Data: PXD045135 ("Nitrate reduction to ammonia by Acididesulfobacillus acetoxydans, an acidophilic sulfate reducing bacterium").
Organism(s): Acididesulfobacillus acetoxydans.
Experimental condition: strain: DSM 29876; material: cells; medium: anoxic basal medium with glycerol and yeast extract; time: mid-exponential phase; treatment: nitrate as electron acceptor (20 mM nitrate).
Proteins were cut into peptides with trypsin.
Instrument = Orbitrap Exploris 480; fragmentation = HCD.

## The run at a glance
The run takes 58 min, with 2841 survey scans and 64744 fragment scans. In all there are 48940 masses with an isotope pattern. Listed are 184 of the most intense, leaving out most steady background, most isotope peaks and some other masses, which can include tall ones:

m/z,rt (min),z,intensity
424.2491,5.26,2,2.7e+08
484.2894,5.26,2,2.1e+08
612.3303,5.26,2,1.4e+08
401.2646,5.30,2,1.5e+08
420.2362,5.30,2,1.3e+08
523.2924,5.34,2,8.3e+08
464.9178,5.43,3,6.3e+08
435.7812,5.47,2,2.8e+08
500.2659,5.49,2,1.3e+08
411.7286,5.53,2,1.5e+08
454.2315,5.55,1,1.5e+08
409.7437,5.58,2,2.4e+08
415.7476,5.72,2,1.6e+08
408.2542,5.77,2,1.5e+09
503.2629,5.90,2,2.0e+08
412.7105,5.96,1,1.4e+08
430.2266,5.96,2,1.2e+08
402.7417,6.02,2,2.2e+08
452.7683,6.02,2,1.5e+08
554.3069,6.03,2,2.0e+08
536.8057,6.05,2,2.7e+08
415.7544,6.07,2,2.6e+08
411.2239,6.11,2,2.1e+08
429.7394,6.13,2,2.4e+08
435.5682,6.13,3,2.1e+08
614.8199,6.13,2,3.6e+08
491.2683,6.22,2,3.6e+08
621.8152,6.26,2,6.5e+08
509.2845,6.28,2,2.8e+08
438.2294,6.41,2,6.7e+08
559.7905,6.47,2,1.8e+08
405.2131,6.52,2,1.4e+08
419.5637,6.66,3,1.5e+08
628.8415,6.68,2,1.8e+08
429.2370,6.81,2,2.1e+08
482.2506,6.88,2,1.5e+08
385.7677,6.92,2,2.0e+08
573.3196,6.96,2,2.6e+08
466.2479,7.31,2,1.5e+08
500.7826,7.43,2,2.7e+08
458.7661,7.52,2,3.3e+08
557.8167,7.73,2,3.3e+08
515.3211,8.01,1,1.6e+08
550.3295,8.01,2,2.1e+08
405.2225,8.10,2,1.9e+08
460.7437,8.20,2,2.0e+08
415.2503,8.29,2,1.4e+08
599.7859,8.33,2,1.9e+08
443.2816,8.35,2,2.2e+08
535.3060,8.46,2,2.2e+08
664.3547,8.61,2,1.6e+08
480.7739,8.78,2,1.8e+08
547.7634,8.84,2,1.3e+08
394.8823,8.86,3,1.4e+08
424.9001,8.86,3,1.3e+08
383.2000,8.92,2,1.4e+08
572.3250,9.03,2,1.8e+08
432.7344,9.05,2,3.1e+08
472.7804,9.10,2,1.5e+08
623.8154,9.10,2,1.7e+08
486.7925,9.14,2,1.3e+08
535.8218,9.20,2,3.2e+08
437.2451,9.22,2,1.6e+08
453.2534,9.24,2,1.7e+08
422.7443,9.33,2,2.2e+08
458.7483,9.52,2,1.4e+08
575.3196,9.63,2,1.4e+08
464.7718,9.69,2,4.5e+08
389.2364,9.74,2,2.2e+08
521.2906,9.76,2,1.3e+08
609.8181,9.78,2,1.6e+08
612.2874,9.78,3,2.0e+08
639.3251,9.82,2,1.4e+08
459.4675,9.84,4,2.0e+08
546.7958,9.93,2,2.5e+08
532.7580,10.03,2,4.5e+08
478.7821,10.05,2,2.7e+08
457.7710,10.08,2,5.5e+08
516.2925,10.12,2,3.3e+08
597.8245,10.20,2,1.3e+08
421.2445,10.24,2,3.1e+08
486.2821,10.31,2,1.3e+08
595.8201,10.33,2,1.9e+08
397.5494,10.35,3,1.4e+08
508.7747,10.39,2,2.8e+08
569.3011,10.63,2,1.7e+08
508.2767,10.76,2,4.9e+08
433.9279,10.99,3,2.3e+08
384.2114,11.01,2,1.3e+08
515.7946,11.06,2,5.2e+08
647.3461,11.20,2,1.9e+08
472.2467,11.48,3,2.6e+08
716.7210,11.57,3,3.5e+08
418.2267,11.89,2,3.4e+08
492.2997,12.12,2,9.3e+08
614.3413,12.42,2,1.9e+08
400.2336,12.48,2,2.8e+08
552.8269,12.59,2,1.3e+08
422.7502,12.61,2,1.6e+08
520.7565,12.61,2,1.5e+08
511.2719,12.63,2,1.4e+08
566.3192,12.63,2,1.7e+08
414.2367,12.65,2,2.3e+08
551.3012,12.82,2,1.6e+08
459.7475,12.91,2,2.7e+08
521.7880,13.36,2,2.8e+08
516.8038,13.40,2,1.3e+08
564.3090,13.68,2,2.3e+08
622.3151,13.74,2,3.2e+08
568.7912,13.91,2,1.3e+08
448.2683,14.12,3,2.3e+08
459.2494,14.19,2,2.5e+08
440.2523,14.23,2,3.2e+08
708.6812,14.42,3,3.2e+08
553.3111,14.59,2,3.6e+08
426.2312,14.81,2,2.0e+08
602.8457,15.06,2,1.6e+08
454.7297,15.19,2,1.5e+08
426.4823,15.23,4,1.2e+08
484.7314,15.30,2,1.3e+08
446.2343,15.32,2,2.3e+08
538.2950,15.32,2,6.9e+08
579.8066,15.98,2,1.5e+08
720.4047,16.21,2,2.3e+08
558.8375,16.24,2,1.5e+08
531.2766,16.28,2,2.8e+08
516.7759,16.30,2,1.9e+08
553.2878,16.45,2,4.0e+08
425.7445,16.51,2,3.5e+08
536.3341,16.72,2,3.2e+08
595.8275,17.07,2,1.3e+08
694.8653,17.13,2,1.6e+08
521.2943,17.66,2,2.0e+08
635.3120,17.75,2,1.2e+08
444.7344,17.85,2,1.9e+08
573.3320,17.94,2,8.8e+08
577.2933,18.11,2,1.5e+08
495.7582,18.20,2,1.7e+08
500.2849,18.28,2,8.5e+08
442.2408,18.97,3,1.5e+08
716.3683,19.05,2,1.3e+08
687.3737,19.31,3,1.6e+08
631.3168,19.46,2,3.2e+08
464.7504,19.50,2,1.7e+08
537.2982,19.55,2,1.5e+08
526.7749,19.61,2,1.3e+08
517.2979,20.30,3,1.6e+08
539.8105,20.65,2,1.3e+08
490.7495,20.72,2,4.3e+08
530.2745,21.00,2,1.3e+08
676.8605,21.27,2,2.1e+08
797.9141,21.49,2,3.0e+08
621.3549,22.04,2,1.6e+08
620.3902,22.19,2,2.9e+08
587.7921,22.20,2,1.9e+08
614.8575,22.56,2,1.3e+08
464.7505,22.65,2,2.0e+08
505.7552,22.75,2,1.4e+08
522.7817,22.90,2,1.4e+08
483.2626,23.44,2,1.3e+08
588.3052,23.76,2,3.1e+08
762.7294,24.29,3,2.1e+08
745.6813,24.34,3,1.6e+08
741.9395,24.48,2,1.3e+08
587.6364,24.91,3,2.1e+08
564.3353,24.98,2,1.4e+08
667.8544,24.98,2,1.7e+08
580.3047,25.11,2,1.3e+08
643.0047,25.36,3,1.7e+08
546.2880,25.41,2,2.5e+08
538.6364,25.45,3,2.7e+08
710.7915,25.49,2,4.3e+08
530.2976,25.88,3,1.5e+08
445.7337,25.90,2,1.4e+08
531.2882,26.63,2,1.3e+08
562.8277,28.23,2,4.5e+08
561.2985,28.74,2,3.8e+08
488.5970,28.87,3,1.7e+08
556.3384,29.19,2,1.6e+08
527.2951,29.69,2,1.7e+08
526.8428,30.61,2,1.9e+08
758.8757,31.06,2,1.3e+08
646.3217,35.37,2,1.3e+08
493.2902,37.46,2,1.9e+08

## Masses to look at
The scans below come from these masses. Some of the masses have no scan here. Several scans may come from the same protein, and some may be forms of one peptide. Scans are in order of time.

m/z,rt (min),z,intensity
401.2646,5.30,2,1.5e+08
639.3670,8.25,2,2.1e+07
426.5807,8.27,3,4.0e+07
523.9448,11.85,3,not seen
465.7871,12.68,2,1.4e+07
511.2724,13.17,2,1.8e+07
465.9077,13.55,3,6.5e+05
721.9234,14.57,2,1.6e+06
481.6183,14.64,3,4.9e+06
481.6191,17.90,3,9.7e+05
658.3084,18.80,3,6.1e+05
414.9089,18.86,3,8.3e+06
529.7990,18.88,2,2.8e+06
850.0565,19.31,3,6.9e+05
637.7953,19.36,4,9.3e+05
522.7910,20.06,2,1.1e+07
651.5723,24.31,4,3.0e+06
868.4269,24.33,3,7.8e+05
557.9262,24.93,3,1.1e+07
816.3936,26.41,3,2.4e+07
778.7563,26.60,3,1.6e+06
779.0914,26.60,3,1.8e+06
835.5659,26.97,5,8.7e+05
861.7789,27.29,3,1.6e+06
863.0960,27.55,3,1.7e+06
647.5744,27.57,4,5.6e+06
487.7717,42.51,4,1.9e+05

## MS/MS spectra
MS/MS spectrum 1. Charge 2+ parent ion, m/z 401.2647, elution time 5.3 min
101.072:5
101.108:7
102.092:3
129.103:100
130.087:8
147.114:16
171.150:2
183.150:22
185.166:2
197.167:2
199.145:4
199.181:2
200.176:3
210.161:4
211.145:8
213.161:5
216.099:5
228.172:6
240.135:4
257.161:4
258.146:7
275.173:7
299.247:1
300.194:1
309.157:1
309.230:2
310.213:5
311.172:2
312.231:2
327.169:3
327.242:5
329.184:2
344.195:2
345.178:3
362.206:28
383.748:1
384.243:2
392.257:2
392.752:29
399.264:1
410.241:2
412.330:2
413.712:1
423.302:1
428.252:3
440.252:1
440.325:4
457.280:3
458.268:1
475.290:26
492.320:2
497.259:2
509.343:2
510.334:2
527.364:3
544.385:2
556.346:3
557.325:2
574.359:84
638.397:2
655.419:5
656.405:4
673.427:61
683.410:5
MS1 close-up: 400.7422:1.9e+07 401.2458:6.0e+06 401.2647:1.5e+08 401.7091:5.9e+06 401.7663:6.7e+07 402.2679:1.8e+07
Possible peptides:
- KVVLSQK | 99%
From: 4-hydroxy-3-methylbut-2-enyl diphosphate reductase (ispH, A0A8S0WGN4)
Explained peaks: y1 (147.114); y2 (275.173); y3 (362.206); y4 (475.290); y5 (574.359); y6 (673.427); b2 (228.172); b3 (327.242); b4 (440.325); b5 (527.364); b6 (655.419); y1-H2O (129.103); y1-NH3 (130.087); y2-H2O (257.161); y2-NH3 (258.146); y3-H2O (344.195); y3-NH3 (345.178); y4-H2O (457.280); y4-NH3 (458.268); y5-H2O (556.346); y6-NH3 (656.405); b2-H2O (210.161); b2-NH3 (211.145); b3-H2O (309.230); b3-NH3 (310.213); b4-NH3 (423.302); b5-H2O (509.343); b5-NH3 (510.334); b6-NH3 (638.397); a1 (101.108); a2 (200.176); a3 (299.247); a4 (412.330); precursor-H2O(2+) (392.257); precursor-NH3(2+) (392.752); int VV-CO (171.150); int VL-CO (185.166); int VV (199.145); int VL (213.161); int SQ (216.099); int VLS (300.194); int LSQ-H2O (311.172); int VVL (312.231); int LSQ (329.184); int VVLS (399.264); int VLSQ (428.252); immonium Q (101.072)

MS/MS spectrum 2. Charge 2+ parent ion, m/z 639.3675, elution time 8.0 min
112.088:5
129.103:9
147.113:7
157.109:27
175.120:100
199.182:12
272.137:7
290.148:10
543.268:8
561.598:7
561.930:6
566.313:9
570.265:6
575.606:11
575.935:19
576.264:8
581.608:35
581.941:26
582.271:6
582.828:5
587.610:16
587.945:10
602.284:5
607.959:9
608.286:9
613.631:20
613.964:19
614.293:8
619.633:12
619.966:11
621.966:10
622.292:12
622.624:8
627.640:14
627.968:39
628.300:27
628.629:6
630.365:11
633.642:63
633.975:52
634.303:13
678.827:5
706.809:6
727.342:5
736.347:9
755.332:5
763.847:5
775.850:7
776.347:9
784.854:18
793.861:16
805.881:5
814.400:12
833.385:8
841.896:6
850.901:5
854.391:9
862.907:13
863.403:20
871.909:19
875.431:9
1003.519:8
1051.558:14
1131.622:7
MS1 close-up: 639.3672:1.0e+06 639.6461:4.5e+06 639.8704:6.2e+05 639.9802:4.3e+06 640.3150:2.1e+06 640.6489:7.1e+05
Possible peptides:
- IIDFDRDKKK | 90%
From: 4-hydroxy-3-methylbut-2-enyl diphosphate reductase (ispH, A0A8S0WGN4)
Explained peaks: y1 (147.113); y8 (1051.558); y9(2+) (582.828); b7 (875.431); b8 (1003.519); b9 (1131.622); b9(2+) (566.313); y1-H2O (129.103); a2 (199.182); precursor-H2O(2+) (630.365); immonium R-NH3 (112.088)

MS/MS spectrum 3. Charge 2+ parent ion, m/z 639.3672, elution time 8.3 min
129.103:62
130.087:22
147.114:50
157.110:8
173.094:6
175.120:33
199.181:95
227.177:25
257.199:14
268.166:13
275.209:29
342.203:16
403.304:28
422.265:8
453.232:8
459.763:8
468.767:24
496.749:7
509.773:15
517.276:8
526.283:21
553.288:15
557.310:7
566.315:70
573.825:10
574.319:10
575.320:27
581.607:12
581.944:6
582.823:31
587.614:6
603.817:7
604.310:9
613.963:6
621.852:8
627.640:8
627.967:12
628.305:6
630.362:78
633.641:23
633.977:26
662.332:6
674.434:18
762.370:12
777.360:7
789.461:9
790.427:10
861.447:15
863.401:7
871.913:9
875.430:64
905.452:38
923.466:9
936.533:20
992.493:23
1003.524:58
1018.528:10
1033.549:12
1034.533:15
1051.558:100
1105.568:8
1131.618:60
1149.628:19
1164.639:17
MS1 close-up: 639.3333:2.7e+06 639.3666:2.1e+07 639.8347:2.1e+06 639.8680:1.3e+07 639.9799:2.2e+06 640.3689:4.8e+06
Same precursor as scan 2 and at about the same time. Recurring here: scan 2's b7, b8, b9, b9(2+), y1, y8 and y9(2+).
Possible peptides:
- IIDFDRDKKK | 99%
From: 4-hydroxy-3-methylbut-2-enyl diphosphate reductase (ispH, A0A8S0WGN4)
Explained peaks: y1 (147.114); y2 (275.209); y3 (403.304); y5 (674.434); y6 (789.461); y7 (936.533); y7(2+) (468.767); y8 (1051.558); y8(2+) (526.283); y9 (1164.639); y9(2+) (582.823); b2 (227.177); b3 (342.203); b7 (875.430); b8 (1003.524); b9 (1131.618); b9(2+) (566.315); y1-H2O (129.103); y1-NH3 (130.087); y2-H2O (257.199); y7-H2O(2+) (459.763); y8-H2O (1033.549); y8-NH3 (1034.533); y8-H2O(2+) (517.276); y9-H2O(2+) (573.825); b9-H2O(2+) (557.310); a2 (199.181); precursor-H2O(2+) (630.362)

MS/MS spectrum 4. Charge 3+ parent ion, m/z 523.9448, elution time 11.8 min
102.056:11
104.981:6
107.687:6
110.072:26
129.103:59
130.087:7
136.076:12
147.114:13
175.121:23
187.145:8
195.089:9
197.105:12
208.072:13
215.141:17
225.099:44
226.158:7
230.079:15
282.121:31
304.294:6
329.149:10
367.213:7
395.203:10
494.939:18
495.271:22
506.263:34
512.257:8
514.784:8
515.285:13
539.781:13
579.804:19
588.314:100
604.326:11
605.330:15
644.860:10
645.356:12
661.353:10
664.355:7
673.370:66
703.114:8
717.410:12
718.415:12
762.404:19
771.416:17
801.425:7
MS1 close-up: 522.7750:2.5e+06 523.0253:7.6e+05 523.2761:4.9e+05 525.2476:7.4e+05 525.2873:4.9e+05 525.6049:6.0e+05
Possible peptides:
- SHGLPPSVYETARR | 90%
From: 4-hydroxy-3-methylbut-2-enyl diphosphate reductase (ispH, A0A8S0WGN4)
Explained peaks: y1 (175.121); y9(2+) (539.781); y10(2+) (588.314); y11(2+) (644.860); y12(2+) (673.370); b2 (225.099); b3 (282.121); b4 (395.203); y10-NH3(2+) (579.804); y12-H2O(2+) (664.355); a2 (197.105); a4 (367.213); int HG (195.089); immonium E (102.056); immonium H (110.072); immonium Y (136.076); y11(2+) iso1 (645.356)

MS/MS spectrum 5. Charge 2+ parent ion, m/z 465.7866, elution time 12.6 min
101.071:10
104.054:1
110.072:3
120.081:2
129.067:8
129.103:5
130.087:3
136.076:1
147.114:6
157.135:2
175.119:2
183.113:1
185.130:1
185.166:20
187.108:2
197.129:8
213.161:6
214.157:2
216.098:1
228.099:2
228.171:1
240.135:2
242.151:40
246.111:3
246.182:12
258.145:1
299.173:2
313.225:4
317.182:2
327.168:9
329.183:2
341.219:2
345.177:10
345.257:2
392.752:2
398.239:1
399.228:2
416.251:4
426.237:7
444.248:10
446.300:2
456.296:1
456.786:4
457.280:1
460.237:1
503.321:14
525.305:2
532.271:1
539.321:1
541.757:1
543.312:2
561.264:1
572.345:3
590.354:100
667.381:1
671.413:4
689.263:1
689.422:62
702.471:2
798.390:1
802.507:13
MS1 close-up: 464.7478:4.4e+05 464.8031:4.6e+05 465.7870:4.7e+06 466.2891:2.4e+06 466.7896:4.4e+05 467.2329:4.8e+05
Possible peptides:
- GALVSGTVVK | 99%
From: 4-hydroxy-3-methylbut-2-enyl diphosphate reductase (ispH, A0A8S0WGN4)
Explained peaks: y1 (147.114); y2 (246.182); y4 (446.300); y5 (503.321); y6 (590.354); y7 (689.422); y8 (802.507); b2 (129.067); b3 (242.151); b4 (341.219); y1-H2O (129.103); y1-NH3 (130.087); y2-H2O (228.171); y6-H2O (572.345); y7-H2O (671.413); y8-H2O(2+) (392.752); b8-H2O (667.381); a2 (101.071); a3 (214.157); a4 (313.225); precursor-H2O(2+) (456.786); int AL-CO (157.135); int AL (185.130); int LV-CO (185.166); int VS (187.108); int LV (213.161); int SGT-H2O (228.099); int GTV-H2O (240.135); int SGT (246.111); int GTV (258.145); int VSGT (345.177)

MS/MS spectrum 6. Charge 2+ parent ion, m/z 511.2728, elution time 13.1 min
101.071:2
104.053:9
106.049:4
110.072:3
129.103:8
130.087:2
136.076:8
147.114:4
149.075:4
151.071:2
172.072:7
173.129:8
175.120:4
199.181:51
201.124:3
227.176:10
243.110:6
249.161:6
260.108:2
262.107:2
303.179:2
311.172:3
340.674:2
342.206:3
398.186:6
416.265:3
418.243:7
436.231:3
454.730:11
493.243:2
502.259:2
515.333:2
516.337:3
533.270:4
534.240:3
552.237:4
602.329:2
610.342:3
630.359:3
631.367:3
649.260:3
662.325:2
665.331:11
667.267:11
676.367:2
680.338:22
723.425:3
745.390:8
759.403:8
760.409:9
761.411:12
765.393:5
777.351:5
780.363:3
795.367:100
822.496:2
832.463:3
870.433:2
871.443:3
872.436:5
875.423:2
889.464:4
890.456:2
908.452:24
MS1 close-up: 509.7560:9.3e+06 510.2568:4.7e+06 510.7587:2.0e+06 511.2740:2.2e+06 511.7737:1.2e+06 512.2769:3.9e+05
Compared with scan 3, this peptide measures about 256.19 Da lighter. Recurring here: that scan's b2, b3, b7 and y1. Moved by the same mass, divided by the ion's charge: scan 3's y5 to 418.243 (y3 here), y6 to 533.270 (y4 here), y7 to 680.338 (y5 here), y7(2+) to 340.674 (y5(2+) here), y8 to 795.367 (y6 here).
Possible peptides:
- IIDFDRDK | 99%
From: 4-hydroxy-3-methylbut-2-enyl diphosphate reductase (ispH, A0A8S0WGN4)
Explained peaks: y1 (147.114); y3 (418.243); y4 (533.270); y5 (680.338); y5(2+) (340.674); y6 (795.367); y6(2+) (398.186); y7 (908.452); y7(2+) (454.730); b2 (227.176); b3 (342.206); b6 (760.409); b7 (875.423); y1-H2O (129.103); y1-NH3 (130.087); y5-H2O (662.325); y6-H2O (777.351); a2 (199.181)
Further peaks fit a co-eluting peptide: MQEDVLQR (2+, m/z 509.76): y1 (175.120); b2 (260.108); y2 (303.179); y3 (416.265); y4 (515.333); y5 (630.359); y6 (759.403)

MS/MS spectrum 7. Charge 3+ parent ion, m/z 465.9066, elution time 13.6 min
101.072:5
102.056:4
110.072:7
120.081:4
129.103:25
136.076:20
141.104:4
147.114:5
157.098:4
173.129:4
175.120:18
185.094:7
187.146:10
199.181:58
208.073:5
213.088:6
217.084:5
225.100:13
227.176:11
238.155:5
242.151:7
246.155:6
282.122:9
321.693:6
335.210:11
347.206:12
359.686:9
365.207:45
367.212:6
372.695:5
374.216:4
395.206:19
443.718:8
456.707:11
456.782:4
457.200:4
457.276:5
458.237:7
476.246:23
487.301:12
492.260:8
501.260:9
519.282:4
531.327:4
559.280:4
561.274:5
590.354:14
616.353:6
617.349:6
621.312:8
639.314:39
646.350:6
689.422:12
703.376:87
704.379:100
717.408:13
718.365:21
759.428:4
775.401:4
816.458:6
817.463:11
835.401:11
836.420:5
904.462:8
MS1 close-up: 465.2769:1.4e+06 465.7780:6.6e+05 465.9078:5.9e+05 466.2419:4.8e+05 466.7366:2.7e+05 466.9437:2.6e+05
Against scan 4, this peptide measures about 174.11 Da lighter. Shared peaks include scan 4's b2, b3, b4 and y1. Moved by the same mass, divided by the ion's charge: scan 4's y10(2+) to 501.260 (y9(2+) here).
Possible peptides:
- SHGLPPS[Dehydrated]VYETAR | 85%
- something else | 15%
From: 4-hydroxy-3-methylbut-2-enyl diphosphate reductase (ispH, A0A8S0WGN4)
Explained peaks: y1 (175.120); y2 (246.155); y3 (347.206); y4 (476.246); y5 (639.314); y8 (904.462); y9(2+) (501.260); b2 (225.100); b3 (282.122); b4 (395.206); b5 (492.260); y4-H2O (458.237); a4 (367.212); immonium E (102.056); immonium H (110.072); immonium Y (136.076)

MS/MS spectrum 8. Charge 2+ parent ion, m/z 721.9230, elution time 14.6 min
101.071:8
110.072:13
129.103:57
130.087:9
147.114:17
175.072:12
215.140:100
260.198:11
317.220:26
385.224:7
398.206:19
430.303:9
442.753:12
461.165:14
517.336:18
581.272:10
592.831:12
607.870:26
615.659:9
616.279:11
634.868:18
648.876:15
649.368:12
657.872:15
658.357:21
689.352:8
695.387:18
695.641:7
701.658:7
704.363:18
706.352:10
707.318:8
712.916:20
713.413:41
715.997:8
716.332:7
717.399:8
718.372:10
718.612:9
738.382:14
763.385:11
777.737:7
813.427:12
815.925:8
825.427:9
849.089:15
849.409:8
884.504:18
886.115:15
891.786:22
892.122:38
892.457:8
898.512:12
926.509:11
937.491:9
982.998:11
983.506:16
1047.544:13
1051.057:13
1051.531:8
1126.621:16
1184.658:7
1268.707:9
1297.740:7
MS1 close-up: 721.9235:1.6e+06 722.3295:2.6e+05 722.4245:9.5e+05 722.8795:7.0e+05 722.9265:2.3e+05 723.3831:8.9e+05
Possible peptides:
- IDRENGKISLGLK | 99%
From: 4-hydroxy-3-methylbut-2-enyl diphosphate reductase (ispH, A0A8S0WGN4)
Explained peaks: y1 (147.114); y2 (260.198); y3 (317.220); y4 (430.303); y5 (517.336); y11(2+) (607.870); b3 (385.224); b7 (813.427); b8 (926.509); b10 (1126.621); b12(2+) (648.876); y1-H2O (129.103); y1-NH3 (130.087); b7-H2O(2+) (398.206); a8 (898.512); precursor-H2O(2+) (712.916); precursor-NH3(2+) (713.413)

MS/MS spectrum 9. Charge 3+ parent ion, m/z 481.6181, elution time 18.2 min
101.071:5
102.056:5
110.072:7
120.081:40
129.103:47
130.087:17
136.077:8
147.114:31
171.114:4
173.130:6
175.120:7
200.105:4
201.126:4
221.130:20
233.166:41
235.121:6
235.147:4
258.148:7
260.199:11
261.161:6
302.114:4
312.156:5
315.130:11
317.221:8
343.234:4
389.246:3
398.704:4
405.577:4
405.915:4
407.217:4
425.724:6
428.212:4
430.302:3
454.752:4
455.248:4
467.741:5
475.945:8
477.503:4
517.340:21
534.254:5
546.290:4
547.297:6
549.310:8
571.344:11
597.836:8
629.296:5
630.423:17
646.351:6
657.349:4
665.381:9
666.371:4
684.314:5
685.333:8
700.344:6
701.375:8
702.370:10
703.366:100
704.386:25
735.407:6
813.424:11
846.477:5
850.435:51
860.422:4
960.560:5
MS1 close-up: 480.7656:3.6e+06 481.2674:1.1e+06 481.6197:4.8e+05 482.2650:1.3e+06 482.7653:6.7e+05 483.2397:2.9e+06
The same neutral mass as scan 8, at another charge, but 4 min later. The peaks in common include scan 8's b7, y1, y2, y3, y4 and y5.
Possible peptides:
- IDRENGKISLGLK | 99%
From: 4-hydroxy-3-methylbut-2-enyl diphosphate reductase (ispH, A0A8S0WGN4)
Explained peaks: y1 (147.114); y2 (260.199); y3 (317.221); y4 (430.302); y5 (517.340); y6 (630.423); y12(2+) (665.381); b6 (685.333); b7 (813.424); b7(2+) (407.217); y1-H2O (129.103); y1-NH3 (130.087); b7-NH3(2+) (398.704); b8-H2O(2+) (454.752); b8-NH3(2+) (455.248); a2 (201.126); precursor-NH3(3+) (475.945); int SLG (258.148); immonium E (102.056)

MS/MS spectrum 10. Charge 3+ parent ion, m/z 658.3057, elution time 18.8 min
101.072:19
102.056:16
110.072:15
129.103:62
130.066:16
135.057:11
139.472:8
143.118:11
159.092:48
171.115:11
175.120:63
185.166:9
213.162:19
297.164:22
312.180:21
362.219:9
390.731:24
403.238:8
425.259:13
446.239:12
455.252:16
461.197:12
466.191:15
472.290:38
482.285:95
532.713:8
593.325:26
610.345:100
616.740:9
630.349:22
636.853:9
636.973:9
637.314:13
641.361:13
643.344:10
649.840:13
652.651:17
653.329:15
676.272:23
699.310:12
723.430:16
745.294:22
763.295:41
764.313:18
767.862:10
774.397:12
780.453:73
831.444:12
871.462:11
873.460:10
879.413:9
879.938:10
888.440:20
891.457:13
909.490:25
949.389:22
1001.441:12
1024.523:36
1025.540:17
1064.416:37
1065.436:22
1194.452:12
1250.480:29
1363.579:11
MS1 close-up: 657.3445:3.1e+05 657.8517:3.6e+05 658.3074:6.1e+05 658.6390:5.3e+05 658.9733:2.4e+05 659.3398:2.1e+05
Possible peptides:
- ERNM[Oxidation]ESWDEGLQGIHR | 99%
From: 4-hydroxy-3-methylbut-2-enyl diphosphate reductase (ispH, A0A8S0WGN4)
Explained peaks: y1 (175.120); y2 (312.180); y3 (425.259); y4 (482.285); y5 (610.345); y6 (723.430); y6(2+) (362.219); y7 (780.453); y7(2+) (390.731); y8 (909.490); y8(2+) (455.252); y9 (1024.523); b5 (676.272); b7 (949.389); b8 (1064.416); b8(2+) (532.713); b10 (1250.480); b11 (1363.579); y5-NH3 (593.325); y5-NH3(2+) (297.164); b6-CH4SO (699.310); b6-H2O (745.294); b7-H2O(2+) (466.191); b10-H2O(2+) (616.740); a1 (102.056); precursor-CH4SO(3+) (636.973); int GL-CO (143.118); int GL (171.115); immonium Q (101.072); immonium H (110.072); immonium W (159.092)

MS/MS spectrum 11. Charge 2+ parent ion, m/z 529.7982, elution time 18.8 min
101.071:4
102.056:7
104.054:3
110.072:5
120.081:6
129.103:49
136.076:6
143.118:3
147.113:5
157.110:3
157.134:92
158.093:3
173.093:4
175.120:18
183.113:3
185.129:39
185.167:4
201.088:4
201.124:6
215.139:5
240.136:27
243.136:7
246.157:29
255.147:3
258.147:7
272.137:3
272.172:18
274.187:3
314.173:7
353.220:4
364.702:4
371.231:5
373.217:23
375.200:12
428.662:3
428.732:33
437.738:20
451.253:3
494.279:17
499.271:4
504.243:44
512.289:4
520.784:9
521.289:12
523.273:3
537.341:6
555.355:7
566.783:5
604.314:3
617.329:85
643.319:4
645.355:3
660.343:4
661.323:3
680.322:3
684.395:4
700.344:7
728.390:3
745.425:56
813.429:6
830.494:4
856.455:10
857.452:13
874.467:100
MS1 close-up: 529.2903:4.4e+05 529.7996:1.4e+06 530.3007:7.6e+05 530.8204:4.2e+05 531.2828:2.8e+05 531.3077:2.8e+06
Possible peptides:
- AIEKLEEAR | 99%
From: 4-hydroxy-3-methylbut-2-enyl diphosphate reductase (ispH, A0A8S0WGN4)
Explained peaks: y1 (175.120); y2 (246.157); y3 (375.200); y4 (504.243); y5 (617.329); y6 (745.425); y6(2+) (373.217); y7 (874.467); y7(2+) (437.738); y8(2+) (494.279); b2 (185.129); b3 (314.173); b5 (555.355); b6 (684.395); y1-H2O (157.110); y1-NH3 (158.093); y6-NH3(2+) (364.702); y7-H2O (856.455); y7-H2O(2+) (428.732); b5-H2O (537.341); a2 (157.134); precursor-NH3(2+) (521.289); int EA-CO (173.093); int EA (201.088); int IE-CO (215.139); int EK-H2O (240.136); int IE (243.136); int EK (258.147); int IEK-H2O (353.220); int IEK (371.231); immonium E (102.056)

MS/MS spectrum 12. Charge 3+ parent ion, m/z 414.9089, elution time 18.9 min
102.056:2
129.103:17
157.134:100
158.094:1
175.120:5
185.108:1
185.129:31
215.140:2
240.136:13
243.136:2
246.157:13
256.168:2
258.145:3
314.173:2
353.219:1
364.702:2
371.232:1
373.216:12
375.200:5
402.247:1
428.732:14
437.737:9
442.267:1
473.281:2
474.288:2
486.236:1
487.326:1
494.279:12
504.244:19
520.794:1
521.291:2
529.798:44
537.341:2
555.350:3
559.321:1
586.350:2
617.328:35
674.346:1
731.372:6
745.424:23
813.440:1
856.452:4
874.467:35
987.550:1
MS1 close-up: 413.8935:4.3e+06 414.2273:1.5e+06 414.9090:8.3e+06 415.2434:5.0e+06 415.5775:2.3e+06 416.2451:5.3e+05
Compared with scan 11, this peptide measures about 184.12 Da heavier. The two peak together, so the shorter may have broken off the longer in the ion source. Recurring here: scan 11's y3, y4, y5, y6, y6(2+), y7, y7(2+) and y8(2+).
Possible peptides:
- AIAIEKLEEAR | 99%
From: 4-hydroxy-3-methylbut-2-enyl diphosphate reductase (ispH, A0A8S0WGN4)
Explained peaks: y1 (175.120); y2 (246.157); y3 (375.200); y4 (504.244); y5 (617.328); y6 (745.424); y6(2+) (373.216); y7 (874.467); y7(2+) (437.737); y8 (987.550); y8(2+) (494.279); y9(2+) (529.798); b2 (185.129); b3 (256.168); y1-NH3 (158.094); y4-H2O (486.236); y6-NH3(2+) (364.702); y7-H2O (856.452); y7-H2O(2+) (428.732); y9-H2O(2+) (520.794); a2 (157.134); int IE-CO (215.140); int EK-H2O (240.136); int IE (243.136); int EK (258.145); int AIE (314.173); int IEK-H2O (353.219); int IEK (371.232); int AIEK (442.267); immonium E (102.056)

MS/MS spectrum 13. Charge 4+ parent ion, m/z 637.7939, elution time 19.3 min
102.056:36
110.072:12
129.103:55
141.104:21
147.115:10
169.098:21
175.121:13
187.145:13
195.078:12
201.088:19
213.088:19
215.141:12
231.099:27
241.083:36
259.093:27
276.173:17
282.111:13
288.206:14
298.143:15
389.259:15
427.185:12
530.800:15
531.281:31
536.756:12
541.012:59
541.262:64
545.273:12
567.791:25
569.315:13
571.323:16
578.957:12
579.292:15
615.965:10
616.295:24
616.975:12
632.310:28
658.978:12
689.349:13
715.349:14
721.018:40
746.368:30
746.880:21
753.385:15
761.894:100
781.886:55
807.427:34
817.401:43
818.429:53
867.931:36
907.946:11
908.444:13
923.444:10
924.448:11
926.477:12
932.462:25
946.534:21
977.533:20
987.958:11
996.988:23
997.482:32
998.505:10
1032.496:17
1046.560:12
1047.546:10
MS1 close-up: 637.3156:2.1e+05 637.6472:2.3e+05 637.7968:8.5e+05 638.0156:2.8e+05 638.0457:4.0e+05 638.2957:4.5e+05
Possible peptides:
- EEEPAEETAADLEHADLEHKER | 99%
From: 4-hydroxy-3-methylbut-2-enyl diphosphate reductase (ispH, A0A8S0WGN4)
Explained peaks: y1 (175.121); y4 (569.315); y7 (926.477); y9(2+) (567.791); y10(2+) (632.310); y12(2+) (746.368); y13(2+) (781.886); y14(2+) (817.401); y14(3+) (545.273); y15(2+) (867.931); y15(3+) (578.957); y16(2+) (932.462); y17(2+) (996.988); y18(2+) (1032.496); y19(3+) (721.018); y19(4+) (541.012); b2 (259.093); y16-H2O(2+) (923.444); y17-H2O(2+) (987.958); b2-H2O (241.083); a1 (102.056); a2 (231.099); int EPA (298.143); int EEPA (427.185); immonium H (110.072); y19(4+) iso1 (541.262); y15(3+) iso1 (579.292); y17(2+) iso1 (997.482)

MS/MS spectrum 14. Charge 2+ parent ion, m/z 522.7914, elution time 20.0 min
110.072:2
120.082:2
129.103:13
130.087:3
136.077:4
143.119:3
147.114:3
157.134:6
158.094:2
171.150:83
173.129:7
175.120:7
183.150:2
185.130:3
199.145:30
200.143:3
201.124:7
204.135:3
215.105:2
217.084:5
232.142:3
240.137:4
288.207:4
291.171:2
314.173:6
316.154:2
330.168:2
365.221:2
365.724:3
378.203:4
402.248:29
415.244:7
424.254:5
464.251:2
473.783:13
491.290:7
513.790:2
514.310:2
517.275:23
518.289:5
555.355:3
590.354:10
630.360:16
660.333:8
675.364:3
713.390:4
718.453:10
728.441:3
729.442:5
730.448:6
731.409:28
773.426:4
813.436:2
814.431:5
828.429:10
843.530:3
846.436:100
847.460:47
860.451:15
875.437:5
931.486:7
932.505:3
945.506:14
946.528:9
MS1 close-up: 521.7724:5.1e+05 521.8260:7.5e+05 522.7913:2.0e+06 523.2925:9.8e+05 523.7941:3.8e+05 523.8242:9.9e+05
Possible peptides:
- VVDTLDGLGR | 99%
From: 4-hydroxy-3-methylbut-2-enyl diphosphate reductase (ispH, A0A8S0WGN4)
Explained peaks: y1 (175.120); y2 (232.142); y4 (402.248); y5 (517.275); y6 (630.360); y7 (731.409); y8 (846.436); y9 (945.506); b2 (199.145); b3 (314.173); b8 (813.436); y1-NH3 (158.094); y8-H2O (828.429); y9-H2O(2+) (464.251); a2 (171.150); precursor-H2O(2+) (513.790); int VD (215.105); int DT (217.084); int VDT (316.154); int DTL (330.168)

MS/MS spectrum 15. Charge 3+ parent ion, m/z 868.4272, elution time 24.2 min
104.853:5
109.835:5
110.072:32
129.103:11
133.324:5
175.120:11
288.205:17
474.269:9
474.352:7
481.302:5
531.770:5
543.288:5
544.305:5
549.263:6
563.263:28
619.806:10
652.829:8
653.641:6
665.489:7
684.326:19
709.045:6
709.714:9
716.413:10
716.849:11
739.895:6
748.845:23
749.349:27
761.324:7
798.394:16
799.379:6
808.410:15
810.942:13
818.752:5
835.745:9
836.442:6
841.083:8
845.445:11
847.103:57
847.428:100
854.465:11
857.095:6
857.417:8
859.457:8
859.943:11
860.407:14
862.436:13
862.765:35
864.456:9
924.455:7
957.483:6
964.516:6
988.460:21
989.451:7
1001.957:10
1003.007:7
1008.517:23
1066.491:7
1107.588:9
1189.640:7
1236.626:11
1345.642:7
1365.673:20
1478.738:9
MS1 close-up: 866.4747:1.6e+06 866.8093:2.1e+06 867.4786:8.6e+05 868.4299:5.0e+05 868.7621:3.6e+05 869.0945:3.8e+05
Possible peptides:
- RAGEM[Oxidation]EAVQHLEEVYENKGEIR | 99%
From: 4-hydroxy-3-methylbut-2-enyl diphosphate reductase (ispH, A0A8S0WGN4)
Explained peaks: y1 (175.120); y2 (288.205); y4 (474.269); y6 (716.413); y7 (845.445); y8 (1008.517); y9 (1107.588); y10 (1236.626); y11 (1365.673); y12 (1478.738); y13(2+) (808.410); y16(2+) (957.483); b7 (761.324); b8 (860.407); b9 (988.460); b10(2+) (563.263); b11(2+) (619.806); b12(2+) (684.326); b13(2+) (748.845); b14(2+) (798.394); b9-CH4SO (924.455); precursor-H2O(3+) (862.436); immonium H (110.072); b13(2+) iso1 (749.349); precursor-H2O(3+) iso1 (862.765)

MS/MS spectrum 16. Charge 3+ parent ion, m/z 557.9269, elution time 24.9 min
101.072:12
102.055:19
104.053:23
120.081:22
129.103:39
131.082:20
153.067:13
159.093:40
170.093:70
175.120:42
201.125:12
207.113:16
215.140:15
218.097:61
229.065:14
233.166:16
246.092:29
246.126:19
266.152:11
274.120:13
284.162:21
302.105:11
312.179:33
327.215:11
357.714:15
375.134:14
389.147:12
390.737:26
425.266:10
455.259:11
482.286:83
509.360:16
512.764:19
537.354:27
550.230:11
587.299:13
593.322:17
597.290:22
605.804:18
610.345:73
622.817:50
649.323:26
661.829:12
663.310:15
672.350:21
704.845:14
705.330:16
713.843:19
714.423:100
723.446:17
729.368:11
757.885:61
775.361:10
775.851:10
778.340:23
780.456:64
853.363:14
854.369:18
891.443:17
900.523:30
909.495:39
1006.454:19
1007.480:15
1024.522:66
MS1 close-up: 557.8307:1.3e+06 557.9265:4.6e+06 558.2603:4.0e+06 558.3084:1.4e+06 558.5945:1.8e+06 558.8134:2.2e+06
Compared with scan 10, the neutral mass is about 301.14 Da lighter. The peaks in common include scan 10's y1, y2, y3, y4, y5, y7, y8 and y9. Moved by the same mass: that scan's b5 to 375.134 (b3 here).
Possible peptides:
- NMESWDEGLQGIHR | 99%
From: 4-hydroxy-3-methylbut-2-enyl diphosphate reductase (ispH, A0A8S0WGN4)
Explained peaks: y1 (175.120); y2 (312.179); y3 (425.266); y4 (482.286); y5 (610.345); y7 (780.456); y8 (909.495); y9 (1024.522); y9(2+) (512.764); y10(2+) (605.804); y11(2+) (649.323); y12(2+) (713.843); b2 (246.092); b3 (375.134); y5-NH3 (593.322); y10-NH3(2+) (597.290); y12-NH3(2+) (705.330); b2-NH3 (229.065); a2 (218.097); int SW-CO (246.126); int SW (274.120); int SWD (389.147); immonium Q (101.072); immonium E (102.055); immonium M (104.053); immonium W (159.093)
Further peaks fit a co-eluting peptide: RLGPIKDLDLDMER (3+, m/z 557.64): b3 (327.215); b5 (537.354); y4 (550.230); y6 (778.340); y8 (1006.454)

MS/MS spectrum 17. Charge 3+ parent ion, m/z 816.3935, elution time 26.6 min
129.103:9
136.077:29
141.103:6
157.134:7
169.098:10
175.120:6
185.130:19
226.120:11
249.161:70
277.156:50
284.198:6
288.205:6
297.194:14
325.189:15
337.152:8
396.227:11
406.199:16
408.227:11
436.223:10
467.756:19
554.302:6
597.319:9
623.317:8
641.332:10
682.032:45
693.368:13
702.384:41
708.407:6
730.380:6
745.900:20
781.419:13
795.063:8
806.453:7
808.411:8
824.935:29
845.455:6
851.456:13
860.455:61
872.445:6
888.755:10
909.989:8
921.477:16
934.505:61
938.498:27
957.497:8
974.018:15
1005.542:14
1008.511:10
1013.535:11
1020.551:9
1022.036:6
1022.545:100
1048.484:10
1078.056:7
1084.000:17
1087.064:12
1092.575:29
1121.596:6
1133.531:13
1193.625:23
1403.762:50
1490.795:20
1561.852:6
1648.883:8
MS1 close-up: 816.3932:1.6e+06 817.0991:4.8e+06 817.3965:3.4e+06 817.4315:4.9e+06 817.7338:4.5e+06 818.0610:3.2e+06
Relative to scan 15, this peptide measures about 156.10 Da lighter. The peaks in common include that scan's y1, y2, y7, y8, y13(2+) and y16(2+).
Possible peptides:
- AGEM[Oxidation]EAVQHLEEVYENKGEIR | 90%
From: 4-hydroxy-3-methylbut-2-enyl diphosphate reductase (ispH, A0A8S0WGN4)
Explained peaks: y1 (175.120); y2 (288.205); y7 (845.455); y8 (1008.511); y9(2+) (554.302); y13(2+) (808.411); y14(2+) (872.445); y16(2+) (957.497); precursor-CH4SO(3+) (795.063); immonium Y (136.077)
Further peaks fit a co-eluting peptide: YLEPAGVASASPLTSAPEEKLYR (3+, m/z 817.10): b2 (277.156); b3 (406.199); y5 (708.407); b7 (730.380); y7 (934.505); y8 (1005.542); y9 (1092.575); y10 (1193.625); y12 (1403.762); y13 (1490.795)

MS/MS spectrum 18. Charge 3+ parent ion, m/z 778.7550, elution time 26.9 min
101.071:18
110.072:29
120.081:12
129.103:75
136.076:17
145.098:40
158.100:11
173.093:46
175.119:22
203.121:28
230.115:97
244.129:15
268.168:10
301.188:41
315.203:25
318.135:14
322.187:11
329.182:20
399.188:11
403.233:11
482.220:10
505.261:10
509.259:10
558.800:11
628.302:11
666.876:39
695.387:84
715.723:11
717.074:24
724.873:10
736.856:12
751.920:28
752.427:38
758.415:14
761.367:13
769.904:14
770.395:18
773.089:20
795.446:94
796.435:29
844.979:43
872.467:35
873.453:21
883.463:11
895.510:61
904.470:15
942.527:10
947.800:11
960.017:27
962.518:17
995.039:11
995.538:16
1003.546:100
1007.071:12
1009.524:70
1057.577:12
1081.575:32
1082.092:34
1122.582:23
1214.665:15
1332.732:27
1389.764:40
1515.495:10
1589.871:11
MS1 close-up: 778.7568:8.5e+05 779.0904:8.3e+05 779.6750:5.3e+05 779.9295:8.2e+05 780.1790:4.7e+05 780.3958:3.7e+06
Possible peptides:
- TAGVSETVSLGPLIHNQQVVER | 99%
From: 4-hydroxy-3-methylbut-2-enyl diphosphate reductase (ispH, A0A8S0WGN4)
Explained peaks: y1 (175.119); y3 (403.233); y6 (758.415); y7 (872.467); y8 (1009.524); y8(2+) (505.261); y9 (1122.582); y11 (1332.732); y11(2+) (666.876); y12 (1389.764); y12(2+) (695.387); y13(2+) (751.920); y14 (1589.871); y14(2+) (795.446); y15(2+) (844.979); y16(2+) (895.510); y17(2+) (960.017); y18(2+) (1003.546); y20(2+) (1081.575); b2 (173.093); b3 (230.115); b4 (329.182); y18-NH3(2+) (995.039); b7-H2O (628.302); a2 (145.098); a4 (301.188); precursor-NH3(3+) (773.089); int GVS (244.129); int LGP (268.168); immonium Q (101.071); immonium H (110.072); y13(2+) iso1 (752.427); y18-NH3(2+) iso1 (995.538)

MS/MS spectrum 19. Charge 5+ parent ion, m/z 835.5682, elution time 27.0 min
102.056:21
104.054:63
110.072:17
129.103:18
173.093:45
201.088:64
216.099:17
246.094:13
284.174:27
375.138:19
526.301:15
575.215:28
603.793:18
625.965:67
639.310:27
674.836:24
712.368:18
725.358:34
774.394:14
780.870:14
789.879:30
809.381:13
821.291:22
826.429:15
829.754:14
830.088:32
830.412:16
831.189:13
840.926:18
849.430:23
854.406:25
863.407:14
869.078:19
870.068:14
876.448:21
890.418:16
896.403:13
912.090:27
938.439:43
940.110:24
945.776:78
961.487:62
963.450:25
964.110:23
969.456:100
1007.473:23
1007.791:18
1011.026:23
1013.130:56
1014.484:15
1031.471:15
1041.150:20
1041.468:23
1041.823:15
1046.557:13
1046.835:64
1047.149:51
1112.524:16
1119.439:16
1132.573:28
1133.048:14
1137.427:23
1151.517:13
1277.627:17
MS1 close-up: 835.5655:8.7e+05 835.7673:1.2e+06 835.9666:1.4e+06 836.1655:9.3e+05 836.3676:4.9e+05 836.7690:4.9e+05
Possible peptides:
- AEMNEMDSQTMATESVREEEPAEETAADLEHADLEHK | 99%
From: 4-hydroxy-3-methylbut-2-enyl diphosphate reductase (ispH, A0A8S0WGN4)
Explained peaks: y2 (284.174); y4 (526.301); y6 (712.368); y7 (849.430); y10(2+) (603.793); y11 (1277.627); y11(2+) (639.310); y12(2+) (674.836); y13(2+) (725.358); y14(2+) (789.879); y15(2+) (854.406); y17(2+) (938.439); y17(3+) (625.965); y23(3+) (869.078); y24(3+) (912.090); y25(3+) (945.776); y26(3+) (969.456); y27(3+) (1013.130); y28(3+) (1046.835); b2 (201.088); b5 (575.215); b7 (821.291); b10 (1137.427); y1-H2O (129.103); y14-H2O(2+) (780.870); a2 (173.093); int SQ (216.099); int MN (246.094); int EMN (375.138); immonium E (102.056); immonium M (104.054); immonium H (110.072)

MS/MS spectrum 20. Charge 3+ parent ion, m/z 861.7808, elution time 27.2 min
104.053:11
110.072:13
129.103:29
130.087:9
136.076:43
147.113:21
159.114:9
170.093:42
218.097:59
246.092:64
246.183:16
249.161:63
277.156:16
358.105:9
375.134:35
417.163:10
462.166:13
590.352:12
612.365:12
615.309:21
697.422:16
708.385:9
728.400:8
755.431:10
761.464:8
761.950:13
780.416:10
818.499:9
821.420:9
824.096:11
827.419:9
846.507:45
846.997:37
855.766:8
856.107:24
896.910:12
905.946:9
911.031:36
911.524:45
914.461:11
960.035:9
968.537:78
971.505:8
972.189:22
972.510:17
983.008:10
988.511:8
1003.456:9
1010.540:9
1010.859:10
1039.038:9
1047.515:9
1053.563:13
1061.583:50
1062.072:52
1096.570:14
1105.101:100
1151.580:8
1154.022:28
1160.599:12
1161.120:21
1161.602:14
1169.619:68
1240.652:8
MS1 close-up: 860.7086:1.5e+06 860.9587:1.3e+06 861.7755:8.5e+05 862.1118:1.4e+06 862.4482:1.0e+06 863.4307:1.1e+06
Compared with scan 16, this peptide measures about 911.56 Da heavier. Recurring here: that scan's b2 and b3. Shifted by that mass, divided by the ion's charge: scan 16's y9(2+) to 968.537 (y19(2+) here), y10(2+) to 1061.583 (y20(2+) here), y11(2+) to 1105.101 (y21(2+) here), y12(2+) to 1169.619 (y22(2+) here).
Possible peptides:
- NMESWDEGLQGIHRGALVSGTVVK | 90%
From: 4-hydroxy-3-methylbut-2-enyl diphosphate reductase (ispH, A0A8S0WGN4)
Explained peaks: y1 (147.113); y2 (246.183); y6 (590.352); y12(2+) (612.365); y14(2+) (697.422); y15(2+) (761.464); y17(2+) (846.507); y18(2+) (911.031); y19(2+) (968.537); y20(2+) (1061.583); y21(2+) (1105.101); y22(2+) (1169.619); b2 (246.092); b3 (375.134); b4 (462.166); y1-H2O (129.103); y1-NH3 (130.087); y19-NH3(2+) (960.035); y21-NH3(2+) (1096.570); y22-H2O(2+) (1160.599); y22-NH3(2+) (1161.120); b3-NH3 (358.105); a2 (218.097); precursor-H2O(3+) (855.766); precursor-NH3(3+) (856.107); immonium M (104.053); immonium H (110.072)

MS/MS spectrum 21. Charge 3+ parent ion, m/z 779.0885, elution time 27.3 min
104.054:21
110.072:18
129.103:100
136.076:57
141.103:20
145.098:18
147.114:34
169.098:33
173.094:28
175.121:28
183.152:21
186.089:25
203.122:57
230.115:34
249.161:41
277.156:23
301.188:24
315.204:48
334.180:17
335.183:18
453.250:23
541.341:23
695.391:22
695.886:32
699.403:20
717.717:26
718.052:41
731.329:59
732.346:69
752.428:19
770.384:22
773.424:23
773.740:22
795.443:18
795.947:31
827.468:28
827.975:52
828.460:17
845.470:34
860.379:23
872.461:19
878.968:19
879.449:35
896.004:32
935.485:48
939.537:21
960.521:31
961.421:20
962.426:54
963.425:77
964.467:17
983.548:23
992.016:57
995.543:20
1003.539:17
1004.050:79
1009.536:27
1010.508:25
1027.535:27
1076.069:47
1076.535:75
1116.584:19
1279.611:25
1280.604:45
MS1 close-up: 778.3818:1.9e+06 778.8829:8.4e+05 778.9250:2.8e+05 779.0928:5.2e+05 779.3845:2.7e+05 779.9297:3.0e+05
Possible peptides:
- TAGVSETVSLGPLIHN[Deamidated]QQVVER | 20%
- TAGVSETVSLGPLIHNQQ[Deamidated]VVER | 15%
- TAGVSETVSLGPLIHNQ[Deamidated]QVVER | 15%
- something else | 50%
From: 4-hydroxy-3-methylbut-2-enyl diphosphate reductase (ispH, A0A8S0WGN4), if the peptide is right
Explained peaks, assuming the first: y1 (175.121); y8 (1010.508); y12(2+) (695.886); y13(2+) (752.428); y14(2+) (795.947); y15(2+) (845.470); y16(2+) (896.004); y17(2+) (960.521); y18(2+) (1004.050); b2 (173.094); b3 (230.115); y18-NH3(2+) (995.543); a2 (145.098); precursor-NH3(3+) (773.424); immonium H (110.072)

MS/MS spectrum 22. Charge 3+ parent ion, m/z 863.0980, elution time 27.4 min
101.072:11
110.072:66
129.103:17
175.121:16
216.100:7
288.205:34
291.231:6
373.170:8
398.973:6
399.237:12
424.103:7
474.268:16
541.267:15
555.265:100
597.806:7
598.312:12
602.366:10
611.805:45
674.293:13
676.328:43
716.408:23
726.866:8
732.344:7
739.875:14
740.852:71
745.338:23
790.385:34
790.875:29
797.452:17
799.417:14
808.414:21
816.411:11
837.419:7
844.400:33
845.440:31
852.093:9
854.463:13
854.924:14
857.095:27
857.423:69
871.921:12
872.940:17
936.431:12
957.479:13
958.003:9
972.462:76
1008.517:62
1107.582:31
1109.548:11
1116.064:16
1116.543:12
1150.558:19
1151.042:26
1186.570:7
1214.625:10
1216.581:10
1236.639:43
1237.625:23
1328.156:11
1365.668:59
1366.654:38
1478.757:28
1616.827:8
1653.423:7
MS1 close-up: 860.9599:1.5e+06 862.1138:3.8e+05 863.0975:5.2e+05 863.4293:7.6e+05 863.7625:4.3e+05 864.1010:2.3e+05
Against scan 15, the neutral mass is about 15.99 Da lighter. Recurring here: that scan's y7, y8, y9, y10, y11, y12, y13(2+) and y16(2+). Shifted by that mass, divided by the ion's charge: scan 15's b7 to 745.338, b8 to 844.400, b9 to 972.462, b10(2+) to 555.265, b11(2+) to 611.805.
Possible peptides:
- RAGEMEAVQHLEEVYENKGEIR | 99%
From: 4-hydroxy-3-methylbut-2-enyl diphosphate reductase (ispH, A0A8S0WGN4)
Explained peaks: y1 (175.121); y2 (288.205); y4 (474.268); y5 (602.366); y6 (716.408); y7 (845.440); y8 (1008.517); y9 (1107.582); y10 (1236.639); y11 (1365.668); y12 (1478.757); y12(2+) (739.875); y13(2+) (808.414); y16(2+) (957.479); b6 (674.293); b7 (745.338); b7(2+) (373.170); b8 (844.400); b9 (972.462); b10(2+) (555.265); b11(2+) (611.805); b12(2+) (676.328); b13(2+) (740.852); b14(2+) (790.385); b15(2+) (871.921); b16(2+) (936.431); b20(2+) (1150.558); y3-H2O (399.237); y13-H2O(2+) (799.417); b13-NH3(2+) (732.344); a8 (816.411); precursor-H2O(3+) (857.095); precursor-NH3(3+) (857.423); immonium Q (101.072); immonium H (110.072)

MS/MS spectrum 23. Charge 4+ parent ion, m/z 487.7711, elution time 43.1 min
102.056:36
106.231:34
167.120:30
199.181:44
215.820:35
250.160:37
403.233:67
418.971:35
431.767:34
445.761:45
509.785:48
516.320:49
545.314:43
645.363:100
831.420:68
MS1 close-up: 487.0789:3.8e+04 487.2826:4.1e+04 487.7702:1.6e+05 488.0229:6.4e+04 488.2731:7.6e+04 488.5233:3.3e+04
Possible peptides:
- VKHPSEIVQVGEEIEVR | 90%
From: 4-hydroxy-3-methylbut-2-enyl diphosphate reductase (ispH, A0A8S0WGN4)
Explained peaks: y3 (403.233); y4 (516.320); y5 (645.363); y7 (831.420); b8(2+) (445.761); b9(2+) (509.785); immonium E (102.056)

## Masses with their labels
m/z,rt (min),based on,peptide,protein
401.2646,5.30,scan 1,KVVLSQK,ispH
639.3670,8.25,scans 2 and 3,IIDFDRDKKK,ispH
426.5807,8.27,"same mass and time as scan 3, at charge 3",IIDFDRDKKK,ispH
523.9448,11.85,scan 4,SHGLPPSVYETARR,ispH
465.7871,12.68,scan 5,GALVSGTVVK,ispH
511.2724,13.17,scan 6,IIDFDRDK,ispH
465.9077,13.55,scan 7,SHGLPPS[Dehydrated]VYETAR,ispH
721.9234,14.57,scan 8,IDRENGKISLGLK,ispH
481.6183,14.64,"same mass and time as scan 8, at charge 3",IDRENGKISLGLK,ispH
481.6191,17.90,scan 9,IDRENGKISLGLK,ispH
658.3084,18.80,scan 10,ERNM[Oxidation]ESWDEGLQGIHR,ispH
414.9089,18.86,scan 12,AIAIEKLEEAR,ispH
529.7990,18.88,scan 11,AIEKLEEAR,ispH
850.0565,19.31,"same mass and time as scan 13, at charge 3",EEEPAEETAADLEHADLEHKER,ispH
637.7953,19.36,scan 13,EEEPAEETAADLEHADLEHKER,ispH
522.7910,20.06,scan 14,VVDTLDGLGR,ispH
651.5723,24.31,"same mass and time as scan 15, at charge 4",RAGEM[Oxidation]EAVQHLEEVYENKGEIR,ispH
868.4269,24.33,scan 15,RAGEM[Oxidation]EAVQHLEEVYENKGEIR,ispH
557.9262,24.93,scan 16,NMESWDEGLQGIHR,ispH
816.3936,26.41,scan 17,AGEM[Oxidation]EAVQHLEEVYENKGEIR,ispH
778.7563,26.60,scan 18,TAGVSETVSLGPLIHNQQVVER,ispH
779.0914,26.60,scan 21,TAGVSETVSLGPLIHN[Deamidated]QQVVER (only a guess),"ispH, if the peptide is right"
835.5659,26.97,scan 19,AEMNEMDSQTMATESVREEEPAEETAADLEHADLEHK,ispH
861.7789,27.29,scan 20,NMESWDEGLQGIHRGALVSGTVVK,ispH
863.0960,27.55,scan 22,RAGEMEAVQHLEEVYENKGEIR,ispH
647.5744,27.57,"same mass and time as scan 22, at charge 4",RAGEMEAVQHLEEVYENKGEIR,ispH
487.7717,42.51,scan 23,VKHPSEIVQVGEEIEVR,ispH

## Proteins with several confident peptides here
- Scans 1, 2, 3, 4, 5, 6, 7, 8, 9, 10, 11, 12, 13, 14, 15, 16, 17, 18, 19, 20, 22 and 23: 19 peptides of 4-hydroxy-3-methylbut-2-enyl diphosphate reductase (ispH, A0A8S0WGN4). These scans cover residues 25-46, 54-63, 71-84, 135-145, 272-334, 395-416, 462-477, 534-550 and 554-566 of its 692 residues. Scan 21 may belong here too.